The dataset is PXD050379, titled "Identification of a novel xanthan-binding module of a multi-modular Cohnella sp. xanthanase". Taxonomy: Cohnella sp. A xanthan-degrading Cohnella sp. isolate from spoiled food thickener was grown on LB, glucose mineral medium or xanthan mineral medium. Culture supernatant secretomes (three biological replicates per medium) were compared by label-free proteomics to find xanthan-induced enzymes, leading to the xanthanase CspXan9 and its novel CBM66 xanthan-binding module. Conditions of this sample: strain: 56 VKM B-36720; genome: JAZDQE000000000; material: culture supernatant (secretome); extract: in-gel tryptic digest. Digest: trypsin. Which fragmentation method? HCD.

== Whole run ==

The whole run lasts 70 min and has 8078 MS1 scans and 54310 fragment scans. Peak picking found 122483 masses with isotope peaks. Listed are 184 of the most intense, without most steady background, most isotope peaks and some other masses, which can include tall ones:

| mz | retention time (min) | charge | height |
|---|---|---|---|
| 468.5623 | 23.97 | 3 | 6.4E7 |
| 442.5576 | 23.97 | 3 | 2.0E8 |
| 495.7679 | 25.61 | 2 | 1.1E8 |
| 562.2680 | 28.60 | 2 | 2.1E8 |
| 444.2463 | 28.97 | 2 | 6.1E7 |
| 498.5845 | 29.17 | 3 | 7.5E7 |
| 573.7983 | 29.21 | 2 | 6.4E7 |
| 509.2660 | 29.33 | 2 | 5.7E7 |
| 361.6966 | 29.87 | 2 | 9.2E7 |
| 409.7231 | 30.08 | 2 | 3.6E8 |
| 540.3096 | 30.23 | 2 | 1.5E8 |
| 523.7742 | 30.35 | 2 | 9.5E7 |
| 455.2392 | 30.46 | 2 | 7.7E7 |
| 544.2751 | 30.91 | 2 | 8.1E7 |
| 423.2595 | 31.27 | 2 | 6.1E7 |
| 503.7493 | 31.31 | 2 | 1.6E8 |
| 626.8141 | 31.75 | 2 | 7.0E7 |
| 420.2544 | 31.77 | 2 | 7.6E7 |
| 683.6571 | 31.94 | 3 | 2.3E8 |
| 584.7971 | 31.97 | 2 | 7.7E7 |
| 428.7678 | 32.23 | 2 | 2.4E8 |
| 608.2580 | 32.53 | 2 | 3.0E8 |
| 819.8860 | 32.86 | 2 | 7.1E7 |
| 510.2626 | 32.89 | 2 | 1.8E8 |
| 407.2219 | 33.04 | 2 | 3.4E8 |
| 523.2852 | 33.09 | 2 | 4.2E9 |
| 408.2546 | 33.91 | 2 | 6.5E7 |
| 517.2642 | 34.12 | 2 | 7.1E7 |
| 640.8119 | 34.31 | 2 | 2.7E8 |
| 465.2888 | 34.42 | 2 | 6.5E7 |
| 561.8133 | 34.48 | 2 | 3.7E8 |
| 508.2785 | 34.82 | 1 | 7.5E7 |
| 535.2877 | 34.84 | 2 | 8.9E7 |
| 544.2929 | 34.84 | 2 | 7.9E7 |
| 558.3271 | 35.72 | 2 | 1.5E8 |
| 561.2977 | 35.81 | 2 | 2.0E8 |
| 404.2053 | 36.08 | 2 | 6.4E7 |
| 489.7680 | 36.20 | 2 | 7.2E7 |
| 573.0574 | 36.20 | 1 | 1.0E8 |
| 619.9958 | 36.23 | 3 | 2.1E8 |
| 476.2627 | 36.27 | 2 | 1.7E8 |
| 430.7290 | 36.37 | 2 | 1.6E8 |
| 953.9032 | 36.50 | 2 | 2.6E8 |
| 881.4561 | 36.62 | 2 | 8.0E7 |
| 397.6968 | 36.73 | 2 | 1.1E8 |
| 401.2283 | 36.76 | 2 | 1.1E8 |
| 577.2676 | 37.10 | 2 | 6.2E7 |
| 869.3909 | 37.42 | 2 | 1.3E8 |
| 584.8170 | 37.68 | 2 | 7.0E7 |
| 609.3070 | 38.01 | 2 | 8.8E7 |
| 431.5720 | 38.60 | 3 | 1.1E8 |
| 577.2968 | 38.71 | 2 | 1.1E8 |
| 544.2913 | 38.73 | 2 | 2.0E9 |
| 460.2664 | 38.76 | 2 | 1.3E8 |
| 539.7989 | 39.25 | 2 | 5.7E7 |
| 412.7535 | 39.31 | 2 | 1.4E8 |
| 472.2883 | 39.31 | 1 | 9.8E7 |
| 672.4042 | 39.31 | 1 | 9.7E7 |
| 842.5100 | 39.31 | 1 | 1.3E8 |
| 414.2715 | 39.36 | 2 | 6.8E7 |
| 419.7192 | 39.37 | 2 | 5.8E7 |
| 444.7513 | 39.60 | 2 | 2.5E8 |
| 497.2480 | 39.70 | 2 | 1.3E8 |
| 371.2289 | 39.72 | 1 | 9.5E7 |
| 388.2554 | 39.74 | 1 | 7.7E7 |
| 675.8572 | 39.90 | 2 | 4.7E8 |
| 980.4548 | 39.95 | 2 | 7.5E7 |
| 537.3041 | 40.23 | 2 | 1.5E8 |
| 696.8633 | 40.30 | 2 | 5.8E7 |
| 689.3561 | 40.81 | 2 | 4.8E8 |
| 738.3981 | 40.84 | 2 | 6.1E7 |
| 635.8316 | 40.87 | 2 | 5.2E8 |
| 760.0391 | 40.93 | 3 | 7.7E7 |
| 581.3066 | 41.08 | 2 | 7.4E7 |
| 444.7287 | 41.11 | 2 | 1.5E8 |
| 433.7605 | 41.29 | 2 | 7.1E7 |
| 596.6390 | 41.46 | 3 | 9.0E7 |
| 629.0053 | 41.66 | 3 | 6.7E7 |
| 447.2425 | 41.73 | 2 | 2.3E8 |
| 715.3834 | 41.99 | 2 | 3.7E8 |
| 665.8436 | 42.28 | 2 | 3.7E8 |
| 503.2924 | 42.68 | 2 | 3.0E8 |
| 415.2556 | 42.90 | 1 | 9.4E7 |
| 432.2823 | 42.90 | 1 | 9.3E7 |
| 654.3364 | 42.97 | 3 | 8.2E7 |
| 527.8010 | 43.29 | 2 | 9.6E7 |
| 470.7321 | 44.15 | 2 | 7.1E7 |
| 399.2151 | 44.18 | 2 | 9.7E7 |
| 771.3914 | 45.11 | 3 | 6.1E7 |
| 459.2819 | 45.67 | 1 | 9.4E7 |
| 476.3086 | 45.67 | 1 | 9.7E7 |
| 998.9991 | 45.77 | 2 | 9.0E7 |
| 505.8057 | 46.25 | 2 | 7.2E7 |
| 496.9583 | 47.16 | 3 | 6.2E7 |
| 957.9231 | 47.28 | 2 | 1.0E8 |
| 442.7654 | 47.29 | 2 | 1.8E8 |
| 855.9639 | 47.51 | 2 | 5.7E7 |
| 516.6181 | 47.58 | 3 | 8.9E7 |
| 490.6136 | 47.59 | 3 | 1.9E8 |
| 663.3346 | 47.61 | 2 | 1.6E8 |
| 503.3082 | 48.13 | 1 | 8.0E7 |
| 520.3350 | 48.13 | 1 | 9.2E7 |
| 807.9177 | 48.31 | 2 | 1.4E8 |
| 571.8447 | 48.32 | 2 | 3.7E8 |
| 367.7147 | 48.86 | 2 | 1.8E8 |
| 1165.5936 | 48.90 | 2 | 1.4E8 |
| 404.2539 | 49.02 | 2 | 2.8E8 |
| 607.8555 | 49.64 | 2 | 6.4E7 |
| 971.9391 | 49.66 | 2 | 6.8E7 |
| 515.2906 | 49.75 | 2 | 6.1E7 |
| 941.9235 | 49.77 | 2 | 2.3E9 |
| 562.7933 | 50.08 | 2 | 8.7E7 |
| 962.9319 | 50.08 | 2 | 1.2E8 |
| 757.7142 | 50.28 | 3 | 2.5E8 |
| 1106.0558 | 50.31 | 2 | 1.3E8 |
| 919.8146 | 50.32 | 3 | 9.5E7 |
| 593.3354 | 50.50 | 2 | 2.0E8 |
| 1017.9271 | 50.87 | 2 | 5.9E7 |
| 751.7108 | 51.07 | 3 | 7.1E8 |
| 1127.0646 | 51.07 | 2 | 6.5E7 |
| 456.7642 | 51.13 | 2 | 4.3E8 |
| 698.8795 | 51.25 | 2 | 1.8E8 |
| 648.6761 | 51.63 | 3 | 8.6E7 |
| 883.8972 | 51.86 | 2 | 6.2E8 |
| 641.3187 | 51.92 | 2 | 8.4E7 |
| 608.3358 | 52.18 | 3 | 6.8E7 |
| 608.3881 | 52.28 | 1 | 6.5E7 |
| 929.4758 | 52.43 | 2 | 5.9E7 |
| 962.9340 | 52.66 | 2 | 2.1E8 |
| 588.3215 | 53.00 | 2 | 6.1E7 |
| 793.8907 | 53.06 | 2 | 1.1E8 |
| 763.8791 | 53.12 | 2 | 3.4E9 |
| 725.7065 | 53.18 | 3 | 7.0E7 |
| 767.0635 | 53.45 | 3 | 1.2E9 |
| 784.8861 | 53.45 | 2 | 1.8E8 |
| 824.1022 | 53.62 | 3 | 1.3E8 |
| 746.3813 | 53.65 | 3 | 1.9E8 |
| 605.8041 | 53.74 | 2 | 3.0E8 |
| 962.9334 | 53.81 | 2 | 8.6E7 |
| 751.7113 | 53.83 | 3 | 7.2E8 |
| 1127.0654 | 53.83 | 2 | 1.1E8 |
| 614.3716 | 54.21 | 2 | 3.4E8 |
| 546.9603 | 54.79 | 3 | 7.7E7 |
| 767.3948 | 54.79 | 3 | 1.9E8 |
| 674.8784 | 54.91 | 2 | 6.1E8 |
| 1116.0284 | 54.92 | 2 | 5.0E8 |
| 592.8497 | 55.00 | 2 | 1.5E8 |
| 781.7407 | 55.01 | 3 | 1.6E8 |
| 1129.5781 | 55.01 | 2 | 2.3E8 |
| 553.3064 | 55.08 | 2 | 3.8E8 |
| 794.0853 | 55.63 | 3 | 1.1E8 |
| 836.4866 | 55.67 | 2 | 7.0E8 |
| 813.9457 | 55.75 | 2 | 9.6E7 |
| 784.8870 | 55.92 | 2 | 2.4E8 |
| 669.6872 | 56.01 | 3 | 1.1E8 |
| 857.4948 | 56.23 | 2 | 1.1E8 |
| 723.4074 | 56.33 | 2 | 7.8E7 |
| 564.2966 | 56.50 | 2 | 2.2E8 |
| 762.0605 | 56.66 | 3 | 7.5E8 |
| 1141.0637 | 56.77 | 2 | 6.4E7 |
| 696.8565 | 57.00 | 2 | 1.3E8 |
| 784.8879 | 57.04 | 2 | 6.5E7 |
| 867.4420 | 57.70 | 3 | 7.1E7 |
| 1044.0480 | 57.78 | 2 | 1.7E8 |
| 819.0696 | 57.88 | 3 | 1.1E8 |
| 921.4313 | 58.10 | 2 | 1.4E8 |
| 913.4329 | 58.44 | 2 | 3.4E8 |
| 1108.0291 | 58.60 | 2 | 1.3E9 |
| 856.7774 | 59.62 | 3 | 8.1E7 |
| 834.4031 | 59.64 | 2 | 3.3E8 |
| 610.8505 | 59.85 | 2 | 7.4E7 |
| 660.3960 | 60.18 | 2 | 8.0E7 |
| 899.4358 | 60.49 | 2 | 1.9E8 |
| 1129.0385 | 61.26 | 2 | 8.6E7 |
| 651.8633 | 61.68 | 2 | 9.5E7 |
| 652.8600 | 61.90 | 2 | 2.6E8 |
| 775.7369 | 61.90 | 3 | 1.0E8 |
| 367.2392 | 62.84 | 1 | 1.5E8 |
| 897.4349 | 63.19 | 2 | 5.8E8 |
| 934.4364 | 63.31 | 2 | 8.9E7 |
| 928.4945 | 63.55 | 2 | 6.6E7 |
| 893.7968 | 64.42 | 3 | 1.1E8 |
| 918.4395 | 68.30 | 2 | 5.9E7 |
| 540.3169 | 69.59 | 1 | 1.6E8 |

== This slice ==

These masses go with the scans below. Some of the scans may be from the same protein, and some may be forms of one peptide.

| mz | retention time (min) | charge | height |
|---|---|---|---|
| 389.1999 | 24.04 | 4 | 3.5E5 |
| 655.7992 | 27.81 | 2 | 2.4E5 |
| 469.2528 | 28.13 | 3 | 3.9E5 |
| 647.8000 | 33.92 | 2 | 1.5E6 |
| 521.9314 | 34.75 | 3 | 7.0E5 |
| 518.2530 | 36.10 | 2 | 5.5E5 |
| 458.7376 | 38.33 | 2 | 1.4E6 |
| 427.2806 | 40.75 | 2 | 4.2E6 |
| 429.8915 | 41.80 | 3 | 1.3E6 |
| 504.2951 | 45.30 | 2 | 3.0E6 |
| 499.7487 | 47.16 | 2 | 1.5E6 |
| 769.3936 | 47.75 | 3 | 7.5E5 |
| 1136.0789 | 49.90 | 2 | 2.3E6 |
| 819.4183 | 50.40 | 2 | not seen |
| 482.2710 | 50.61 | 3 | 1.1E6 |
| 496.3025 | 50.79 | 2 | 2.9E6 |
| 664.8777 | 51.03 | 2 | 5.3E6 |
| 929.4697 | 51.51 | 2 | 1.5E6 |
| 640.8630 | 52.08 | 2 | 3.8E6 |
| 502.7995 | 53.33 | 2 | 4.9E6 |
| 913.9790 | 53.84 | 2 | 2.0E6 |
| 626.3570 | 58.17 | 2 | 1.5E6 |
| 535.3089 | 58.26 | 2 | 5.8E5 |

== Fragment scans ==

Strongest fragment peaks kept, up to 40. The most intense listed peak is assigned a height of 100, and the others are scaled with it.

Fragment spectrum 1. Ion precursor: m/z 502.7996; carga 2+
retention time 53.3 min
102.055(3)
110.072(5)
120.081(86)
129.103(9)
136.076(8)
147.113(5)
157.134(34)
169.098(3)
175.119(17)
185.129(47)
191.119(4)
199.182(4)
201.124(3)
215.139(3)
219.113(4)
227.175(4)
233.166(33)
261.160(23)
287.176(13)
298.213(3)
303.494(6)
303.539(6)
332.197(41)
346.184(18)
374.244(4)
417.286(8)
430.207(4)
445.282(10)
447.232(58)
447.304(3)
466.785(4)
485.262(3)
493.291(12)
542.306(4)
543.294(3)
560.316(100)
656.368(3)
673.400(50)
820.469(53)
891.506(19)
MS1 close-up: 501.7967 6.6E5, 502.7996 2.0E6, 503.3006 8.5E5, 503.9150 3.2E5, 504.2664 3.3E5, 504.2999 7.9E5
Fragment ions:
  175.12 y(1)
  346.18 y(3)
  447.23 y(4)
  560.32 y(5)
  673.40 y(6)
  820.47 y(7)
  891.51 y(8)
  185.13 b(2)
  332.20 b(3)
  445.28 b(4)
  430.21 y(4)-17
  542.31 y(5)-18
  543.29 y(5)-17
  656.37 y(6)-17
  157.13 a(2)
  417.29 a(4)
  191.12 int AF-28
  199.18 int LL-28
  215.14 int LT
  219.11 int AF
  227.18 int LL
  233.17 int FL-28
  261.16 int FL
  374.24 int FLL
  120.08 imm F
ID: LAFLLTGNR (near certain, 99%)
From: Phenylalanine--tRNA ligase beta subunit (pheT, A0ABT6TCS7, Cohnella hashimotonis)

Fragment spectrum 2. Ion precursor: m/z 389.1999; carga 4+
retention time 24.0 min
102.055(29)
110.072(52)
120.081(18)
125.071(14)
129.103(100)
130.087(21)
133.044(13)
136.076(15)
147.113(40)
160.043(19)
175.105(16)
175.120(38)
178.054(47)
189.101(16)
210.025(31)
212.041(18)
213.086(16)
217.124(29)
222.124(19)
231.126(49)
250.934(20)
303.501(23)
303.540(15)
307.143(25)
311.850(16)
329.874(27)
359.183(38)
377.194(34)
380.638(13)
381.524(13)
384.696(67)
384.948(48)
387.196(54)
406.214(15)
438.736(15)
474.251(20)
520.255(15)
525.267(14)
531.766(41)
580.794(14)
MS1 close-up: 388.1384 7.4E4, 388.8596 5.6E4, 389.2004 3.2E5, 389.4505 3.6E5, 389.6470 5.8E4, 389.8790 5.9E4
Fragment ions:
  147.11 y(1)
  307.14 y(2)
  406.21 y(3)
  520.26 y(4)
  438.74 y(7)^2
  474.25 y(8)^2
  531.77 y(9)^2
  387.20 y(10)^3
  129.10 y(1)-18
  130.09 y(1)-17
  377.19 b(3)-18
  189.10 b(3)-18^2
  102.06 a(1)
  384.70 precursor-18^4
  384.95 precursor-17^4
  213.09 int PD
  110.07 imm H
  133.04 imm C(cam)
ID: EKHPDADKLNVC(cam)K (near certain, 98%)
From: Phenylalanine--tRNA ligase beta subunit (pheT, A0ABT6TCS7, Cohnella hashimotonis)

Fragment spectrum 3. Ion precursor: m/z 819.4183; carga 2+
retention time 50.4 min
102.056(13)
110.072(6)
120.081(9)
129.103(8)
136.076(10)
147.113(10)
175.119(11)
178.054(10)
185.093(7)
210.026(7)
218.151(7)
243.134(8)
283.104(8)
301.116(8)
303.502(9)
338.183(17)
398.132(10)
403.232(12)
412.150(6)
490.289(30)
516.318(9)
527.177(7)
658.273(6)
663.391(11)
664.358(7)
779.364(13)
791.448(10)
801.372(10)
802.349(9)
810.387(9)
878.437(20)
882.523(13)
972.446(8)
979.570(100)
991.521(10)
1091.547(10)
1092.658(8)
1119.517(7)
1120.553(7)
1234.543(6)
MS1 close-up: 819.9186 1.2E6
Fragment ions:
  175.12 y(1)
  882.52 y(8)
  979.57 y(9)
  490.29 y(9)^2
  1092.66 y(10)
  301.12 b(3)
  658.27 b(6)
  283.10 b(3)-18
  398.13 b(4)-18
  527.18 b(5)-18
  102.06 a(1)
  243.13 int EL
ID: ENGDELPPGVNQLVR picked at isotope +1 (very likely, 90%)
From: DNA-directed RNA polymerase subunit beta (rpoB, A0ABT6T956, Cohnella hashimotonis)

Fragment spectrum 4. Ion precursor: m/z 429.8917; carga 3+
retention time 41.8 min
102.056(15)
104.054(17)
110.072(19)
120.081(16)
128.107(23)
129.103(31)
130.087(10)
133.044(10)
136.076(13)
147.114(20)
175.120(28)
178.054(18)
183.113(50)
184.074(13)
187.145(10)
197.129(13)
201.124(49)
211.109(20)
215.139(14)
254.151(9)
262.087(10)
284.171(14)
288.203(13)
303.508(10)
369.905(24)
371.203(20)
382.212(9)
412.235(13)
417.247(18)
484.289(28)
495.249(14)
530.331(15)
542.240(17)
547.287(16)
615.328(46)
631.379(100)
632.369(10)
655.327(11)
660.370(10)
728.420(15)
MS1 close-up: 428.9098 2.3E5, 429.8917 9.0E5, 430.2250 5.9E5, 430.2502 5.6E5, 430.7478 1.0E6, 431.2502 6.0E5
Fragment ions:
  147.11 y(1)
  284.17 y(2)
  371.20 y(3)
  484.29 y(4)
  615.33 y(5)
  495.25 y(8)^2
  129.10 y(1)-18
  130.09 y(1)-17
  382.21 b(4)-18
  542.24 b(5)-18
  655.33 b(6)-18
  104.05 imm M
  110.07 imm H
  133.04 imm C(cam)
ID: QGITC(cam)IMISHK (near certain, 99%)
From: Sugar ABC transporter ATP-binding protein (gguA, A0ABT6TLF2, Cohnella hashimotonis)

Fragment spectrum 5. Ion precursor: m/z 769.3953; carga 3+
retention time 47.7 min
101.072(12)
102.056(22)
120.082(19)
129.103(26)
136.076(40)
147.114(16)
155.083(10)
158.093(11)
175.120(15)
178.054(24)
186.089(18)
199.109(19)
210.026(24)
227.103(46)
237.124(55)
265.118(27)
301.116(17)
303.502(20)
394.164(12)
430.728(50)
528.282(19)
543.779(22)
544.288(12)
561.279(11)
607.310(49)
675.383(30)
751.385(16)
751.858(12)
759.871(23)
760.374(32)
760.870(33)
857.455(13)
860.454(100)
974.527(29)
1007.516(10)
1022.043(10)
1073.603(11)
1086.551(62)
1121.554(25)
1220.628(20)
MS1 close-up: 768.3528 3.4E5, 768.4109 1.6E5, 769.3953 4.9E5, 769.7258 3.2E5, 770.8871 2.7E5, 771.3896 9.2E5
Fragment ions:
  147.11 y(1)
  607.31 y(5)
  860.45 y(8)
  430.73 y(8)^2
  1086.55 y(10)
  543.78 y(10)^2
  265.12 b(2)
  394.16 b(3)
  1007.52 b(9)
  1121.55 b(10)
  561.28 b(10)^2
  1220.63 b(11)
  129.10 y(1)-18
  237.12 a(2)
  155.08 int PG
  199.11 int PE-28
  227.10 int PE
  301.12 int GEN
  102.06 imm E
  120.08 imm F
  136.08 imm Y
ID: TYESIVKGENVPEPGVPESFK (very likely, 90%)
From: DNA-directed RNA polymerase subunit beta (rpoB, A0ABT6T956, Cohnella hashimotonis)

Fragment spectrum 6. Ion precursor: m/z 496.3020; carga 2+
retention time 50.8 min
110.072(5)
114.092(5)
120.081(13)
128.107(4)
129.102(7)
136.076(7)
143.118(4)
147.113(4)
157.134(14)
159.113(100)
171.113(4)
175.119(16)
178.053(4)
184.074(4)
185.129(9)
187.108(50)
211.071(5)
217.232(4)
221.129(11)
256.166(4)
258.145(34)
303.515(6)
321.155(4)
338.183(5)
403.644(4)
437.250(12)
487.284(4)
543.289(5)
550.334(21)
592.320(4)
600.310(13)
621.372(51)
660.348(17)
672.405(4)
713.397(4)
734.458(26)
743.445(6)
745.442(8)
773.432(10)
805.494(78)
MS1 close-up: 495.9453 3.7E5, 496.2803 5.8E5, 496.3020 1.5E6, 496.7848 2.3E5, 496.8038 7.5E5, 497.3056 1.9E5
Fragment ions:
  175.12 y(1)
  338.18 y(2)
  437.25 y(3)
  550.33 y(4)
  621.37 y(5)
  734.46 y(6)
  805.49 y(7)
  187.11 b(2)
  258.15 b(3)
  321.16 y(2)-17
  159.11 a(2)
  143.12 int VA-28
  157.13 int AL-28
  171.11 int VA
  185.13 int AL
  256.17 int ALA
  136.08 imm Y
ID: SVALALVYR (near certain, 99%)
From: a variant or close relative of Phenylalanine--tRNA ligase beta subunit (pheT, A0ABT6TCS7, Cohnella hashimotonis)

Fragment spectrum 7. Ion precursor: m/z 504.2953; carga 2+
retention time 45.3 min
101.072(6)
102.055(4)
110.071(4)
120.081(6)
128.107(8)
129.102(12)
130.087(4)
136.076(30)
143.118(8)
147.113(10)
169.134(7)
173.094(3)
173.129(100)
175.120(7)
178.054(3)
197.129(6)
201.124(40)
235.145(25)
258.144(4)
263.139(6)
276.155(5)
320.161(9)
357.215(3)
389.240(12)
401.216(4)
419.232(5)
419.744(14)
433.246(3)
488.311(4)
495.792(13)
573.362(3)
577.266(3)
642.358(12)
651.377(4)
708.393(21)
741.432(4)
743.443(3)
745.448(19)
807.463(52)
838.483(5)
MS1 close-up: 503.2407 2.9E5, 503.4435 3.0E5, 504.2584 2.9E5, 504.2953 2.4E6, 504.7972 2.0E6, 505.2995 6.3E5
Fragment ions:
  147.11 y(1)
  276.16 y(2)
  389.24 y(3)
  488.31 y(4)
  651.38 y(5)
  708.39 y(6)
  807.46 y(7)
  201.12 b(2)
  357.22 b(4)
  129.10 y(1)-18
  130.09 y(1)-17
  258.14 y(2)-18
  173.13 a(2)
  235.15 int YV-28
  263.14 int YV
  320.16 int VGY
  419.23 int VVGY
  433.25 int GYVL
  102.06 imm E
  136.08 imm Y
ID: TVVGYVLEK (near certain, 99%)
From: Phenylalanine--tRNA ligase beta subunit (pheT, A0ABT6TCS7, Cohnella hashimotonis)

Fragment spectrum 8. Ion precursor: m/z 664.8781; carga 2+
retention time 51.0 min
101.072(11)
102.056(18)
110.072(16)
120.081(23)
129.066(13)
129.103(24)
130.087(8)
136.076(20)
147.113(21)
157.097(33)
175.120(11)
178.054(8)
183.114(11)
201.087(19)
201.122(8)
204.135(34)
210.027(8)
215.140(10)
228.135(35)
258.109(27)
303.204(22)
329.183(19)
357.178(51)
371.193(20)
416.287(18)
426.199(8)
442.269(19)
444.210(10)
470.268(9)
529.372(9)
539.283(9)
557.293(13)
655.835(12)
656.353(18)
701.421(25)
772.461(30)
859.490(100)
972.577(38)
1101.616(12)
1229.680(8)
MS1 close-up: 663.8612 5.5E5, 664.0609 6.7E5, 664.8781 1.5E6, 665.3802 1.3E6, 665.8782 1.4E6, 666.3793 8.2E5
Fragment ions:
  147.11 y(1)
  204.14 y(2)
  303.20 y(3)
  416.29 y(4)
  529.37 y(5)
  701.42 y(7)
  772.46 y(8)
  859.49 y(9)
  972.58 y(10)
  1101.62 y(11)
  1229.68 y(13)
  157.10 b(2)
  228.14 b(3)
  357.18 b(4)
  557.29 b(6)
  130.09 y(1)-17
  539.28 b(6)-18
  129.10 a(2)
  329.18 a(4)
  101.07 int GA-28
  129.07 int GA
  183.11 int IS-18
  201.09 int AE
  201.12 int IS
  258.11 int GAE
  371.19 int GAEI
  102.06 imm E
ID: VGAEISAGDILVGK (near certain, 99%)
From: DNA-directed RNA polymerase subunit beta (rpoB, A0ABT6T956, Cohnella hashimotonis)

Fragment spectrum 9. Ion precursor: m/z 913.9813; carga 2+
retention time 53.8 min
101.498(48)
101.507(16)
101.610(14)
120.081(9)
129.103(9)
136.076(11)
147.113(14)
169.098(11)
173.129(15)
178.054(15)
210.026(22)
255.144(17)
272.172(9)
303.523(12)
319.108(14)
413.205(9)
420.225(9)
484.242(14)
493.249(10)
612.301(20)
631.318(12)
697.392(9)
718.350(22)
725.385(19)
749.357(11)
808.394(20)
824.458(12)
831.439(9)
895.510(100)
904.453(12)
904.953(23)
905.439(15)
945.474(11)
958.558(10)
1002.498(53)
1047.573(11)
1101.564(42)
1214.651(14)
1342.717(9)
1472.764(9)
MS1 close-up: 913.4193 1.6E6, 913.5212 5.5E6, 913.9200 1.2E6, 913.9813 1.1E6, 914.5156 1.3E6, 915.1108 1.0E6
Fragment ions:
  147.11 y(1)
  631.32 y(6)
  718.35 y(7)
  831.44 y(8)
  945.47 y(9)
  1002.50 y(10)
  1101.56 y(11)
  1214.65 y(12)
  1342.72 y(13)
  169.10 b(2)
  484.24 b(5)
  612.30 b(6)
  725.39 b(7)
  824.46 b(8)
  129.10 y(1)-18
  697.39 a(7)
  904.95 precursor-17^2
  413.21 int PSVE
ID: APSVEQIVGNLSGGNQQK picked at isotope +1 (near certain, 99%)
From: Sugar ABC transporter ATP-binding protein (gguA, A0ABT6TLF2, Cohnella hashimotonis)

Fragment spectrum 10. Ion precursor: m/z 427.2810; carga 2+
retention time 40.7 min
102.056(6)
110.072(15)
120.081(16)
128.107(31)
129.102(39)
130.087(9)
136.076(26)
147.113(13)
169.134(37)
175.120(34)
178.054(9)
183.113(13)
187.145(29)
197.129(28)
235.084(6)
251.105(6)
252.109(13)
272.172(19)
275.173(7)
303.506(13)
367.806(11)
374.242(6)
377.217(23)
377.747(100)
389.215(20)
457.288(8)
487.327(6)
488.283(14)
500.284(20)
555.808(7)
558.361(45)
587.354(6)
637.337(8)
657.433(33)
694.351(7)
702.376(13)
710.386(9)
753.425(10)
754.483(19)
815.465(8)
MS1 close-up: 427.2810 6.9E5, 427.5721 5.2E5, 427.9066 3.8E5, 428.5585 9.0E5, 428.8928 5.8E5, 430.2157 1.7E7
Fragment ions:
  147.11 y(1)
  275.17 y(3)
  374.24 y(4)
  487.33 y(5)
  558.36 y(6)
  657.43 y(7)
  754.48 y(8)
  377.75 y(8)^2
  197.13 b(2)
  129.10 y(1)-18
  130.09 y(1)-17
  169.13 a(2)
ID: VPVALVGAK (near certain, 99%)
From: Phenylalanine--tRNA ligase beta subunit (pheT, A0ABT6TCS7, Cohnella hashimotonis)

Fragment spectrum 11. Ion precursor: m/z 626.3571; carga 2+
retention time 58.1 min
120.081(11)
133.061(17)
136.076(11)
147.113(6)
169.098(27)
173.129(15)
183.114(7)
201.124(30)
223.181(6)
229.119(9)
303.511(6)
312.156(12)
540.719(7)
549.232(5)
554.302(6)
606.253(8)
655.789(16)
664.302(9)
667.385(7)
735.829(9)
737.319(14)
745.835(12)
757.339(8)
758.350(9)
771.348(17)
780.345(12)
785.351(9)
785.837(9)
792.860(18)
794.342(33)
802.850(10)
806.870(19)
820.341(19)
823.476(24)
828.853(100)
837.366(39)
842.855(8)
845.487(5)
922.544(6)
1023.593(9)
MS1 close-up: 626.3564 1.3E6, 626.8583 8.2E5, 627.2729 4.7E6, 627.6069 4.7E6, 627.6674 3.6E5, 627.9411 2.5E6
Fragment ions:
  147.11 y(1)
  554.30 y(4)
  667.39 y(5)
  823.48 y(7)
  922.54 y(8)
  1023.59 y(9)
  229.12 b(2)
  312.16 b(3)-18
  201.12 a(2)
  136.08 imm Y
ID: EVTVGVLYMIK (near certain, 99%)
From: DNA-directed RNA polymerase subunit beta (rpoB, A0ABT6T956, Cohnella hashimotonis)

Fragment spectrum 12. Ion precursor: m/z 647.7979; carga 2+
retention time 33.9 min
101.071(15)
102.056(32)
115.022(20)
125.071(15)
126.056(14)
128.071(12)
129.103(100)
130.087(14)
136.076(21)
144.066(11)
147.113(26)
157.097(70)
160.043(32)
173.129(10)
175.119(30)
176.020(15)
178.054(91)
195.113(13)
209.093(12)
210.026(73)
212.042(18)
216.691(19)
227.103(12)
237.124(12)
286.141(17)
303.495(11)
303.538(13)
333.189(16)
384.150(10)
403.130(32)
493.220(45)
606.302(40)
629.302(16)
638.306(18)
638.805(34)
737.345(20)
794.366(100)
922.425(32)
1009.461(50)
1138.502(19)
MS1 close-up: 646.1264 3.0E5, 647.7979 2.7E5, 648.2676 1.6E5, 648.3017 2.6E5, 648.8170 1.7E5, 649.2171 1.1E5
Fragment ions:
  175.12 y(1)
  333.19 y(3)
  493.22 y(4)
  606.30 y(5)
  737.35 y(6)
  794.37 y(7)
  922.43 y(8)
  1009.46 y(9)
  1138.50 y(10)
  157.10 b(2)
  286.14 b(3)
  129.10 a(2)
  101.07 imm Q
  102.06 imm E
ID: GVESQGMIC(cam)SAR (near certain, 99%)
From: Phenylalanine--tRNA ligase beta subunit (pheT, A0ABT6TCS7, Cohnella hashimotonis)

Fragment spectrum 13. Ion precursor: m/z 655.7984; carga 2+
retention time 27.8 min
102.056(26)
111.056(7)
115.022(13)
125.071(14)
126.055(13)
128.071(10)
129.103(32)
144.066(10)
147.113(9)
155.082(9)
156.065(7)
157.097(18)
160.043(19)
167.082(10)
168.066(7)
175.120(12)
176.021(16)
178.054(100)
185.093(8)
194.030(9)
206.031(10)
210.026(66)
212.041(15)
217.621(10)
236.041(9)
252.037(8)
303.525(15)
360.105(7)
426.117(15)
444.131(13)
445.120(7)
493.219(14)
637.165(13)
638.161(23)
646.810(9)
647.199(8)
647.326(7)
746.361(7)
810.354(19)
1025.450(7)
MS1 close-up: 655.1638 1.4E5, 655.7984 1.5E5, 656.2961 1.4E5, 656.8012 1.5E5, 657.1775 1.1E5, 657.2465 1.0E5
Compared with scan 12, the neutral mass is about 16.00 Da heavier. Recurring here: that scan's b(2), y(1) and y(4). Shifted by that mass: that scan's y(7) to 810.35, y(9) to 1025.45.
Fragment ions:
  175.12 y(1)
  493.22 y(4)
  810.35 y(7)
  1025.45 y(9)
  157.10 b(2)
  746.36 y(7)-64
  129.10 a(2)
  102.06 imm E
ID: GVESQGM(ox)IC(cam)SAR (very likely, 90%)
From: Phenylalanine--tRNA ligase beta subunit (pheT, A0ABT6TCS7, Cohnella hashimotonis)

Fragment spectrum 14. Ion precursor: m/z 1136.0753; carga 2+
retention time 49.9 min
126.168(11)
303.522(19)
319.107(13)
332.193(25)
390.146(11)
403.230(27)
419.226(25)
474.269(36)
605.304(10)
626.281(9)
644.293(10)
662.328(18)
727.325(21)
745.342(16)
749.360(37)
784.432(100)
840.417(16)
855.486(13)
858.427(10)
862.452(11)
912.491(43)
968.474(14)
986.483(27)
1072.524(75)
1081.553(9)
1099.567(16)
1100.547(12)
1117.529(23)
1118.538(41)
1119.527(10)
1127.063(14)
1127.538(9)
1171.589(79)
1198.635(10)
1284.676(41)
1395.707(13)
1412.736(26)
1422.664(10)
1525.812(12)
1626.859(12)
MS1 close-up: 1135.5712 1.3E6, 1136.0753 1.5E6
Fragment ions:
  332.19 y(3)
  403.23 y(4)
  474.27 y(5)
  784.43 y(8)
  912.49 y(10)
  1072.52 y(11)
  1171.59 y(12)
  1284.68 y(13)
  1412.74 y(14)
  1525.81 y(15)
  1626.86 y(16)
  644.29 b(7)
  745.34 b(8)
  858.43 b(9)
  986.48 b(10)
  1099.57 b(11)
  1198.64 b(12)
  1395.71 y(14)-17
  626.28 b(7)-18
  727.33 b(8)-18
  840.42 b(9)-18
  968.47 b(10)-18
  1081.55 b(11)-18
  1127.06 precursor-17^2
ID: IDAGTGETLQIVC(cam)GAPNVAAGQK picked at isotope +1 (near certain, 99%)
From: Phenylalanine--tRNA ligase beta subunit (pheT, A0ABT6TCS7, Cohnella hashimotonis)

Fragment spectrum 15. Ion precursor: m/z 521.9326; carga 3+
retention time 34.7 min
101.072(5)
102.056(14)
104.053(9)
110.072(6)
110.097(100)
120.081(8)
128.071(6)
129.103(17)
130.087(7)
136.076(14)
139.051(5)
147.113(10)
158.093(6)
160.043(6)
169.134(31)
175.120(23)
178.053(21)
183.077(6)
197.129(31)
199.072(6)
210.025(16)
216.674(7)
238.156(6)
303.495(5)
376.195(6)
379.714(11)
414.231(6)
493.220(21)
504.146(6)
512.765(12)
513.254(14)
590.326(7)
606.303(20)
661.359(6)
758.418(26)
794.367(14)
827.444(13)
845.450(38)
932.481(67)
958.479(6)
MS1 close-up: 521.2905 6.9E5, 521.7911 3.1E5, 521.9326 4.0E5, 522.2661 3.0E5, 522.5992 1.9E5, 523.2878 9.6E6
Compared with scan 12, this peptide measures about 269.19 Da heavier. Shared peaks include that scan's y(1), y(4), y(5) and y(7).
Fragment ions:
  175.12 y(1)
  493.22 y(4)
  606.30 y(5)
  794.37 y(7)
  827.44 b(8)
  958.48 b(9)
  158.09 y(1)-17
  101.07 imm Q
  102.06 imm E
  104.05 imm M
ID: LRGVESQGMIC(cam)SAR (very likely, 90%)
From: Phenylalanine--tRNA ligase beta subunit (pheT, A0ABT6TCS7, Cohnella hashimotonis)

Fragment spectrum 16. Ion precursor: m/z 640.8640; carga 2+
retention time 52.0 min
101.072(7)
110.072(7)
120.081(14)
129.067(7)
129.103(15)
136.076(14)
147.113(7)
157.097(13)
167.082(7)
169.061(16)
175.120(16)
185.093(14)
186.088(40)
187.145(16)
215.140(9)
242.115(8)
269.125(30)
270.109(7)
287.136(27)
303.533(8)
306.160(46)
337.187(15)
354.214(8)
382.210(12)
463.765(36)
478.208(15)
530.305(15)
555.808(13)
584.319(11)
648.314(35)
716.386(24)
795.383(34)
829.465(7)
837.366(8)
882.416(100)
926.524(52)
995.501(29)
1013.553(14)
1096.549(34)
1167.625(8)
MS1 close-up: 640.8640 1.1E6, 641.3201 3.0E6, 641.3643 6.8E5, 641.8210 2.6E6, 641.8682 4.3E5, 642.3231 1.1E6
Fragment ions:
  175.12 y(1)
  530.31 y(4)
  716.39 y(5)
  829.47 y(6)
  926.52 y(7)
  463.77 y(7)^2
  1013.55 y(8)
  555.81 y(9)^2
  1167.63 y(10)
  584.32 y(10)^2
  337.19 b(4)-18
  242.12 int GPS
  101.07 imm Q
ID: IGPSPLWLQNR (near certain, 99%)
From: Phenylalanine--tRNA ligase beta subunit (pheT, A0ABT6TCS7, Cohnella hashimotonis)

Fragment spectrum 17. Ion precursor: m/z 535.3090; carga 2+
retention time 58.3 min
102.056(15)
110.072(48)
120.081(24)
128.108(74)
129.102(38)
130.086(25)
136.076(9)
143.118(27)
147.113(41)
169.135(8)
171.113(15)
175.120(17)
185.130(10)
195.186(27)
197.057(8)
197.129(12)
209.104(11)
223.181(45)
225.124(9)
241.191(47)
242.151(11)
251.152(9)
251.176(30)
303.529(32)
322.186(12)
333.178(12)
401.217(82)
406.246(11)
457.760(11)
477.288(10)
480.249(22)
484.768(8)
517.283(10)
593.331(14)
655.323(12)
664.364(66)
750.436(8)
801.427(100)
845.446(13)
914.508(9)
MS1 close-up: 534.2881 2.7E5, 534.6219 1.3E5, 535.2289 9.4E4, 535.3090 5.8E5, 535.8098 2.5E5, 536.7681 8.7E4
Fragment ions:
  147.11 y(1)
  333.18 y(3)
  480.25 y(4)
  593.33 y(5)
  664.36 y(6)
  801.43 y(7)
  401.22 y(7)^2
  914.51 y(8)
  457.76 y(8)^2
  406.25 b(3)
  477.29 b(4)
  129.10 y(1)-18
  130.09 y(1)-17
  251.18 b(2)-18
  128.11 a(1)
  241.19 a(2)
  185.13 int AI
  209.10 int HA
  251.15 int LH
  322.19 int LHA
  102.06 imm E
  110.07 imm H
  120.08 imm F
ID: (ac)-LLHAIFGEK (very likely, 85%)
From: DNA-directed RNA polymerase subunit beta (rpoB, A0ABT6T956, Cohnella hashimotonis)

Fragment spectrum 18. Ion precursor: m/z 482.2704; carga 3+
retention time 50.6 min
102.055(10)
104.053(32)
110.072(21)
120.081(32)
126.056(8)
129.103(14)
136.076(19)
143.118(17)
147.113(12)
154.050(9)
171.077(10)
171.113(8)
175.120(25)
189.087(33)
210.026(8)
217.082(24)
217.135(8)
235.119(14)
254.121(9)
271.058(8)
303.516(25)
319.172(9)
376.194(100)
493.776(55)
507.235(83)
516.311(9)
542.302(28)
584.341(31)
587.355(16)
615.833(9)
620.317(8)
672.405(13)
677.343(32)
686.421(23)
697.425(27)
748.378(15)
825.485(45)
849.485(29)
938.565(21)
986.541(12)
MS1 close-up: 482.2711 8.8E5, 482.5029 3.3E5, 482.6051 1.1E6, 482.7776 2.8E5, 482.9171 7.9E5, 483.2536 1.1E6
Fragment ions:
  175.12 y(1)
  319.17 y(3)
  376.19 y(4)
  507.24 y(5)
  254.12 y(5)^2
  620.32 y(6)
  677.34 y(7)
  748.38 y(8)
  584.34 b(6)
  697.43 b(7)
  825.49 b(9)
  938.57 b(10)
  143.12 int GI-28
  171.11 int GI
  102.06 imm E
  104.05 imm M
ID: KGEIVGIAGLMGSGR (near certain, 99%)
From: Sugar ABC transporter ATP-binding protein (gguA, A0ABT6TLF2, Cohnella hashimotonis)

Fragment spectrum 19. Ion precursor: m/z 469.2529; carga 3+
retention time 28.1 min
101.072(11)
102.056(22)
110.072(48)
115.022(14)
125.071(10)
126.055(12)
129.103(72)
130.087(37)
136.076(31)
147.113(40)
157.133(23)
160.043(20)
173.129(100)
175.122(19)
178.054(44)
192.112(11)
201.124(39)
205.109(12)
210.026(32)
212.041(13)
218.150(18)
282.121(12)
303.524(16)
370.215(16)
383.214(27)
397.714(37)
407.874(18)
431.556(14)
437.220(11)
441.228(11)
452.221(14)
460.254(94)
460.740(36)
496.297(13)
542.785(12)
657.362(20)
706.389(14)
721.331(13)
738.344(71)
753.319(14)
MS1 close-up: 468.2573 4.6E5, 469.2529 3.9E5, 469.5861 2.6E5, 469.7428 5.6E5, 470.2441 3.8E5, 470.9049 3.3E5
Fragment ions:
  175.12 y(1)
  383.21 y(3)
  192.11 y(3)^2
  496.30 y(4)
  370.22 y(6)^2
  542.79 y(9)^2
  431.56 y(11)^3
  157.13 a(2)
  110.07 imm H
ID: LAHMVDDKIHAR (very likely, 90%)
From: DNA-directed RNA polymerase subunit beta (rpoB, A0ABT6T956, Cohnella hashimotonis)

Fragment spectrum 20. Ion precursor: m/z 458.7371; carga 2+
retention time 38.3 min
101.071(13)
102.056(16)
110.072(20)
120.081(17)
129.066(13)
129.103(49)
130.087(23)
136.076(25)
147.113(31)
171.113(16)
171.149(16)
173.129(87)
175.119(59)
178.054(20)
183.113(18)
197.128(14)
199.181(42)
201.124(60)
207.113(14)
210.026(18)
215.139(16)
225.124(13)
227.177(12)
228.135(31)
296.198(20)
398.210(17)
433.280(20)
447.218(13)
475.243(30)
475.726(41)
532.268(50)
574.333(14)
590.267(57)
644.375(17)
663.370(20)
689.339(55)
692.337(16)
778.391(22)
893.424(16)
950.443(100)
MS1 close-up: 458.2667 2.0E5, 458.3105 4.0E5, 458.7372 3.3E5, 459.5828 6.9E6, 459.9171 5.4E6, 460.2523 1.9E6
Fragment ions:
  175.12 y(1)
  475.24 y(3)
  590.27 y(4)
  689.34 y(5)
  129.07 b(2)
  228.14 b(3)
  101.07 a(2)
ID: GAVVDWNR (very likely, 85%)
From: Sugar ABC transporter ATP-binding protein (gguA, A0ABT6TLF2, Cohnella hashimotonis)
Looks chimeric with: LSIIGDDTETGKK, charge 3, m/z 459.58; its peaks: y(1) 147.11, b(2) 201.12, y(4) 433.28, y(6) 663.37, y(7) 778.39, y(8) 893.42, y(9) 950.44

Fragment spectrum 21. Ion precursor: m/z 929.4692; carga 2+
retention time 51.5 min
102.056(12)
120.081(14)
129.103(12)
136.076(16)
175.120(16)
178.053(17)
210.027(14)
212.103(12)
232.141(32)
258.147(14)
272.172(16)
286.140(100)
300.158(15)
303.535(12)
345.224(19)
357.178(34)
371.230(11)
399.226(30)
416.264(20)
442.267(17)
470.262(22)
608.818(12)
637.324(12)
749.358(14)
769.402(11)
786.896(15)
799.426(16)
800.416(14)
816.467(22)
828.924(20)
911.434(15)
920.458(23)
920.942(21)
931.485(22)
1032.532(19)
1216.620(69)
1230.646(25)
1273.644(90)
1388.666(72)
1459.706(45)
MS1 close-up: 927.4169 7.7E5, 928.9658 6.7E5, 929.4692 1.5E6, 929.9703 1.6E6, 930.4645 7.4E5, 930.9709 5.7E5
Fragment ions:
  175.12 y(1)
  232.14 y(2)
  345.22 y(3)
  416.26 y(4)
  816.47 y(8)
  931.49 y(9)
  1032.53 y(10)
  1216.62 y(12)
  608.82 y(12)^2
  1273.64 y(13)
  637.32 y(13)^2
  1388.67 y(14)
  1459.71 y(15)
  786.90 y(16)^2
  286.14 b(3)
  399.23 b(4)
  470.26 b(5)
  799.43 y(8)-17
  258.15 a(3)
  371.23 a(4)
  442.27 a(5)
  920.46 precursor-18^2
  920.94 precursor-17^2
  300.16 int LAD
  357.18 int LADG
  102.06 imm E
ID: GDILADGPSTDTGELALGR (near certain, 99%)
From: DNA-directed RNA polymerase subunit beta (rpoB, A0ABT6T956, Cohnella hashimotonis)

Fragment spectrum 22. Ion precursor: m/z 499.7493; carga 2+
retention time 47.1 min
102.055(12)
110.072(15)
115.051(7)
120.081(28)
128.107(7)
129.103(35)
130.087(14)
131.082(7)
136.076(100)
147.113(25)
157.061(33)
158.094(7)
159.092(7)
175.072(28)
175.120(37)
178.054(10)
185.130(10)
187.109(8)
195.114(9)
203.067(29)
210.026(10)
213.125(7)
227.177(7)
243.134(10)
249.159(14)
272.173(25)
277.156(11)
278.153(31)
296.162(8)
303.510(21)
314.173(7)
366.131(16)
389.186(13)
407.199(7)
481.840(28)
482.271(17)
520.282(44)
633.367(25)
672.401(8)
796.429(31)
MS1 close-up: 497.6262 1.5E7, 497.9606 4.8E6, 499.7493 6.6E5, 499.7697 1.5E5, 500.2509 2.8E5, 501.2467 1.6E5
Fragment ions:
  147.11 y(1)
  278.15 y(2)
  407.20 y(3)
  520.28 y(4)
  633.37 y(5)
  796.43 y(6)
  203.07 b(2)
  366.13 b(3)
  129.10 y(1)-18
  130.09 y(1)-17
  389.19 y(3)-18
  175.07 a(2)
  227.18 int IL
  243.13 int LE
  249.16 int YI-28
  277.16 int YI
  102.06 imm E
  136.08 imm Y
ID: SDYILEMK (near certain, 99%)
From: Sugar ABC transporter ATP-binding protein (gguA, A0ABT6TLF2, Cohnella hashimotonis)

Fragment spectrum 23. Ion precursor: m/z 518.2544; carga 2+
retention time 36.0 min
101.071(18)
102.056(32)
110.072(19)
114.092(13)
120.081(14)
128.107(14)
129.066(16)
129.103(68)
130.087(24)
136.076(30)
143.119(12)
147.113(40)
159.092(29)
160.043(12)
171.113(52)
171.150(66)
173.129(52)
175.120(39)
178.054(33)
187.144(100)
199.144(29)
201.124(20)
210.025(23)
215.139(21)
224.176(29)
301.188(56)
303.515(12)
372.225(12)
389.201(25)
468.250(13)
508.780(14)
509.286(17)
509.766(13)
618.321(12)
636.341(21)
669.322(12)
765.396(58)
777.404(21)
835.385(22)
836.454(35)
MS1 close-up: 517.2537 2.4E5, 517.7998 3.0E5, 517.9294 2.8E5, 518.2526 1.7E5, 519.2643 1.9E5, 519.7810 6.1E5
Fragment ions: none made
ID: no reliable match

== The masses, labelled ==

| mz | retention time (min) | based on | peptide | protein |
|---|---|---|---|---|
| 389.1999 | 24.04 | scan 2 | EKHPDADKLNVC(cam)K | pheT |
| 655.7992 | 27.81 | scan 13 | GVESQGM(ox)IC(cam)SAR | pheT |
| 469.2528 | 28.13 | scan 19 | LAHMVDDKIHAR | rpoB |
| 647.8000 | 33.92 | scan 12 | GVESQGMIC(cam)SAR | pheT |
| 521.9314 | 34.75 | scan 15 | LRGVESQGMIC(cam)SAR | pheT |
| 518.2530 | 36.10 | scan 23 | unknown | - |
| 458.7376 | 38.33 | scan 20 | GAVVDWNR | gguA |
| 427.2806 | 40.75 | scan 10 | VPVALVGAK | pheT |
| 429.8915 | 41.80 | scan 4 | QGITC(cam)IMISHK | gguA |
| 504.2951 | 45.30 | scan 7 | TVVGYVLEK | pheT |
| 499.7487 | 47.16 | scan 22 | SDYILEMK | gguA |
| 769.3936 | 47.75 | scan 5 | TYESIVKGENVPEPGVPESFK | rpoB |
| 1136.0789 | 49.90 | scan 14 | IDAGTGETLQIVC(cam)GAPNVAAGQK picked at isotope +1 | pheT |
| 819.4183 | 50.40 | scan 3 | ENGDELPPGVNQLVR picked at isotope +1 | rpoB |
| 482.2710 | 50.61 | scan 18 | KGEIVGIAGLMGSGR | gguA |
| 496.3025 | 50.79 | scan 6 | SVALALVYR | a variant or close relative of pheT |
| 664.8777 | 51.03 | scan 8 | VGAEISAGDILVGK | rpoB |
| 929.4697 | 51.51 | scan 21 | GDILADGPSTDTGELALGR | rpoB |
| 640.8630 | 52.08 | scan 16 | IGPSPLWLQNR | pheT |
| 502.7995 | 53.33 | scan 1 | LAFLLTGNR | pheT |
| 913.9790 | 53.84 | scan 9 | APSVEQIVGNLSGGNQQK picked at isotope +1 | gguA |
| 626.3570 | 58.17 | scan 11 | EVTVGVLYMIK | rpoB |
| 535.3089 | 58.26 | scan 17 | (ac)-LLHAIFGEK | rpoB |

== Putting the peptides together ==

- Scans 1, 2, 6, 7, 10, 12, 13, 14, 15 and 16: 9 peptides of Phenylalanine--tRNA ligase beta subunit (pheT, A0ABT6TCS7, Cohnella hashimotonis) or of its close relatives.
- Scans 3, 5, 8, 11, 17, 19 and 21: 7 peptides of DNA-directed RNA polymerase subunit beta (rpoB, A0ABT6T956, Cohnella hashimotonis). These scans cover residues 739-757, 832-845, 860-868, 896-910, 1029-1051 and 1109-1129 of its 1180 residues.
- Scans 4, 9, 18, 20 and 22: 5 peptides of Sugar ABC transporter ATP-binding protein (gguA, A0ABT6TLF2, Cohnella hashimotonis). These scans cover residues 2-9, 112-119, 192-202, 289-303 and 399-416 of its 506 residues.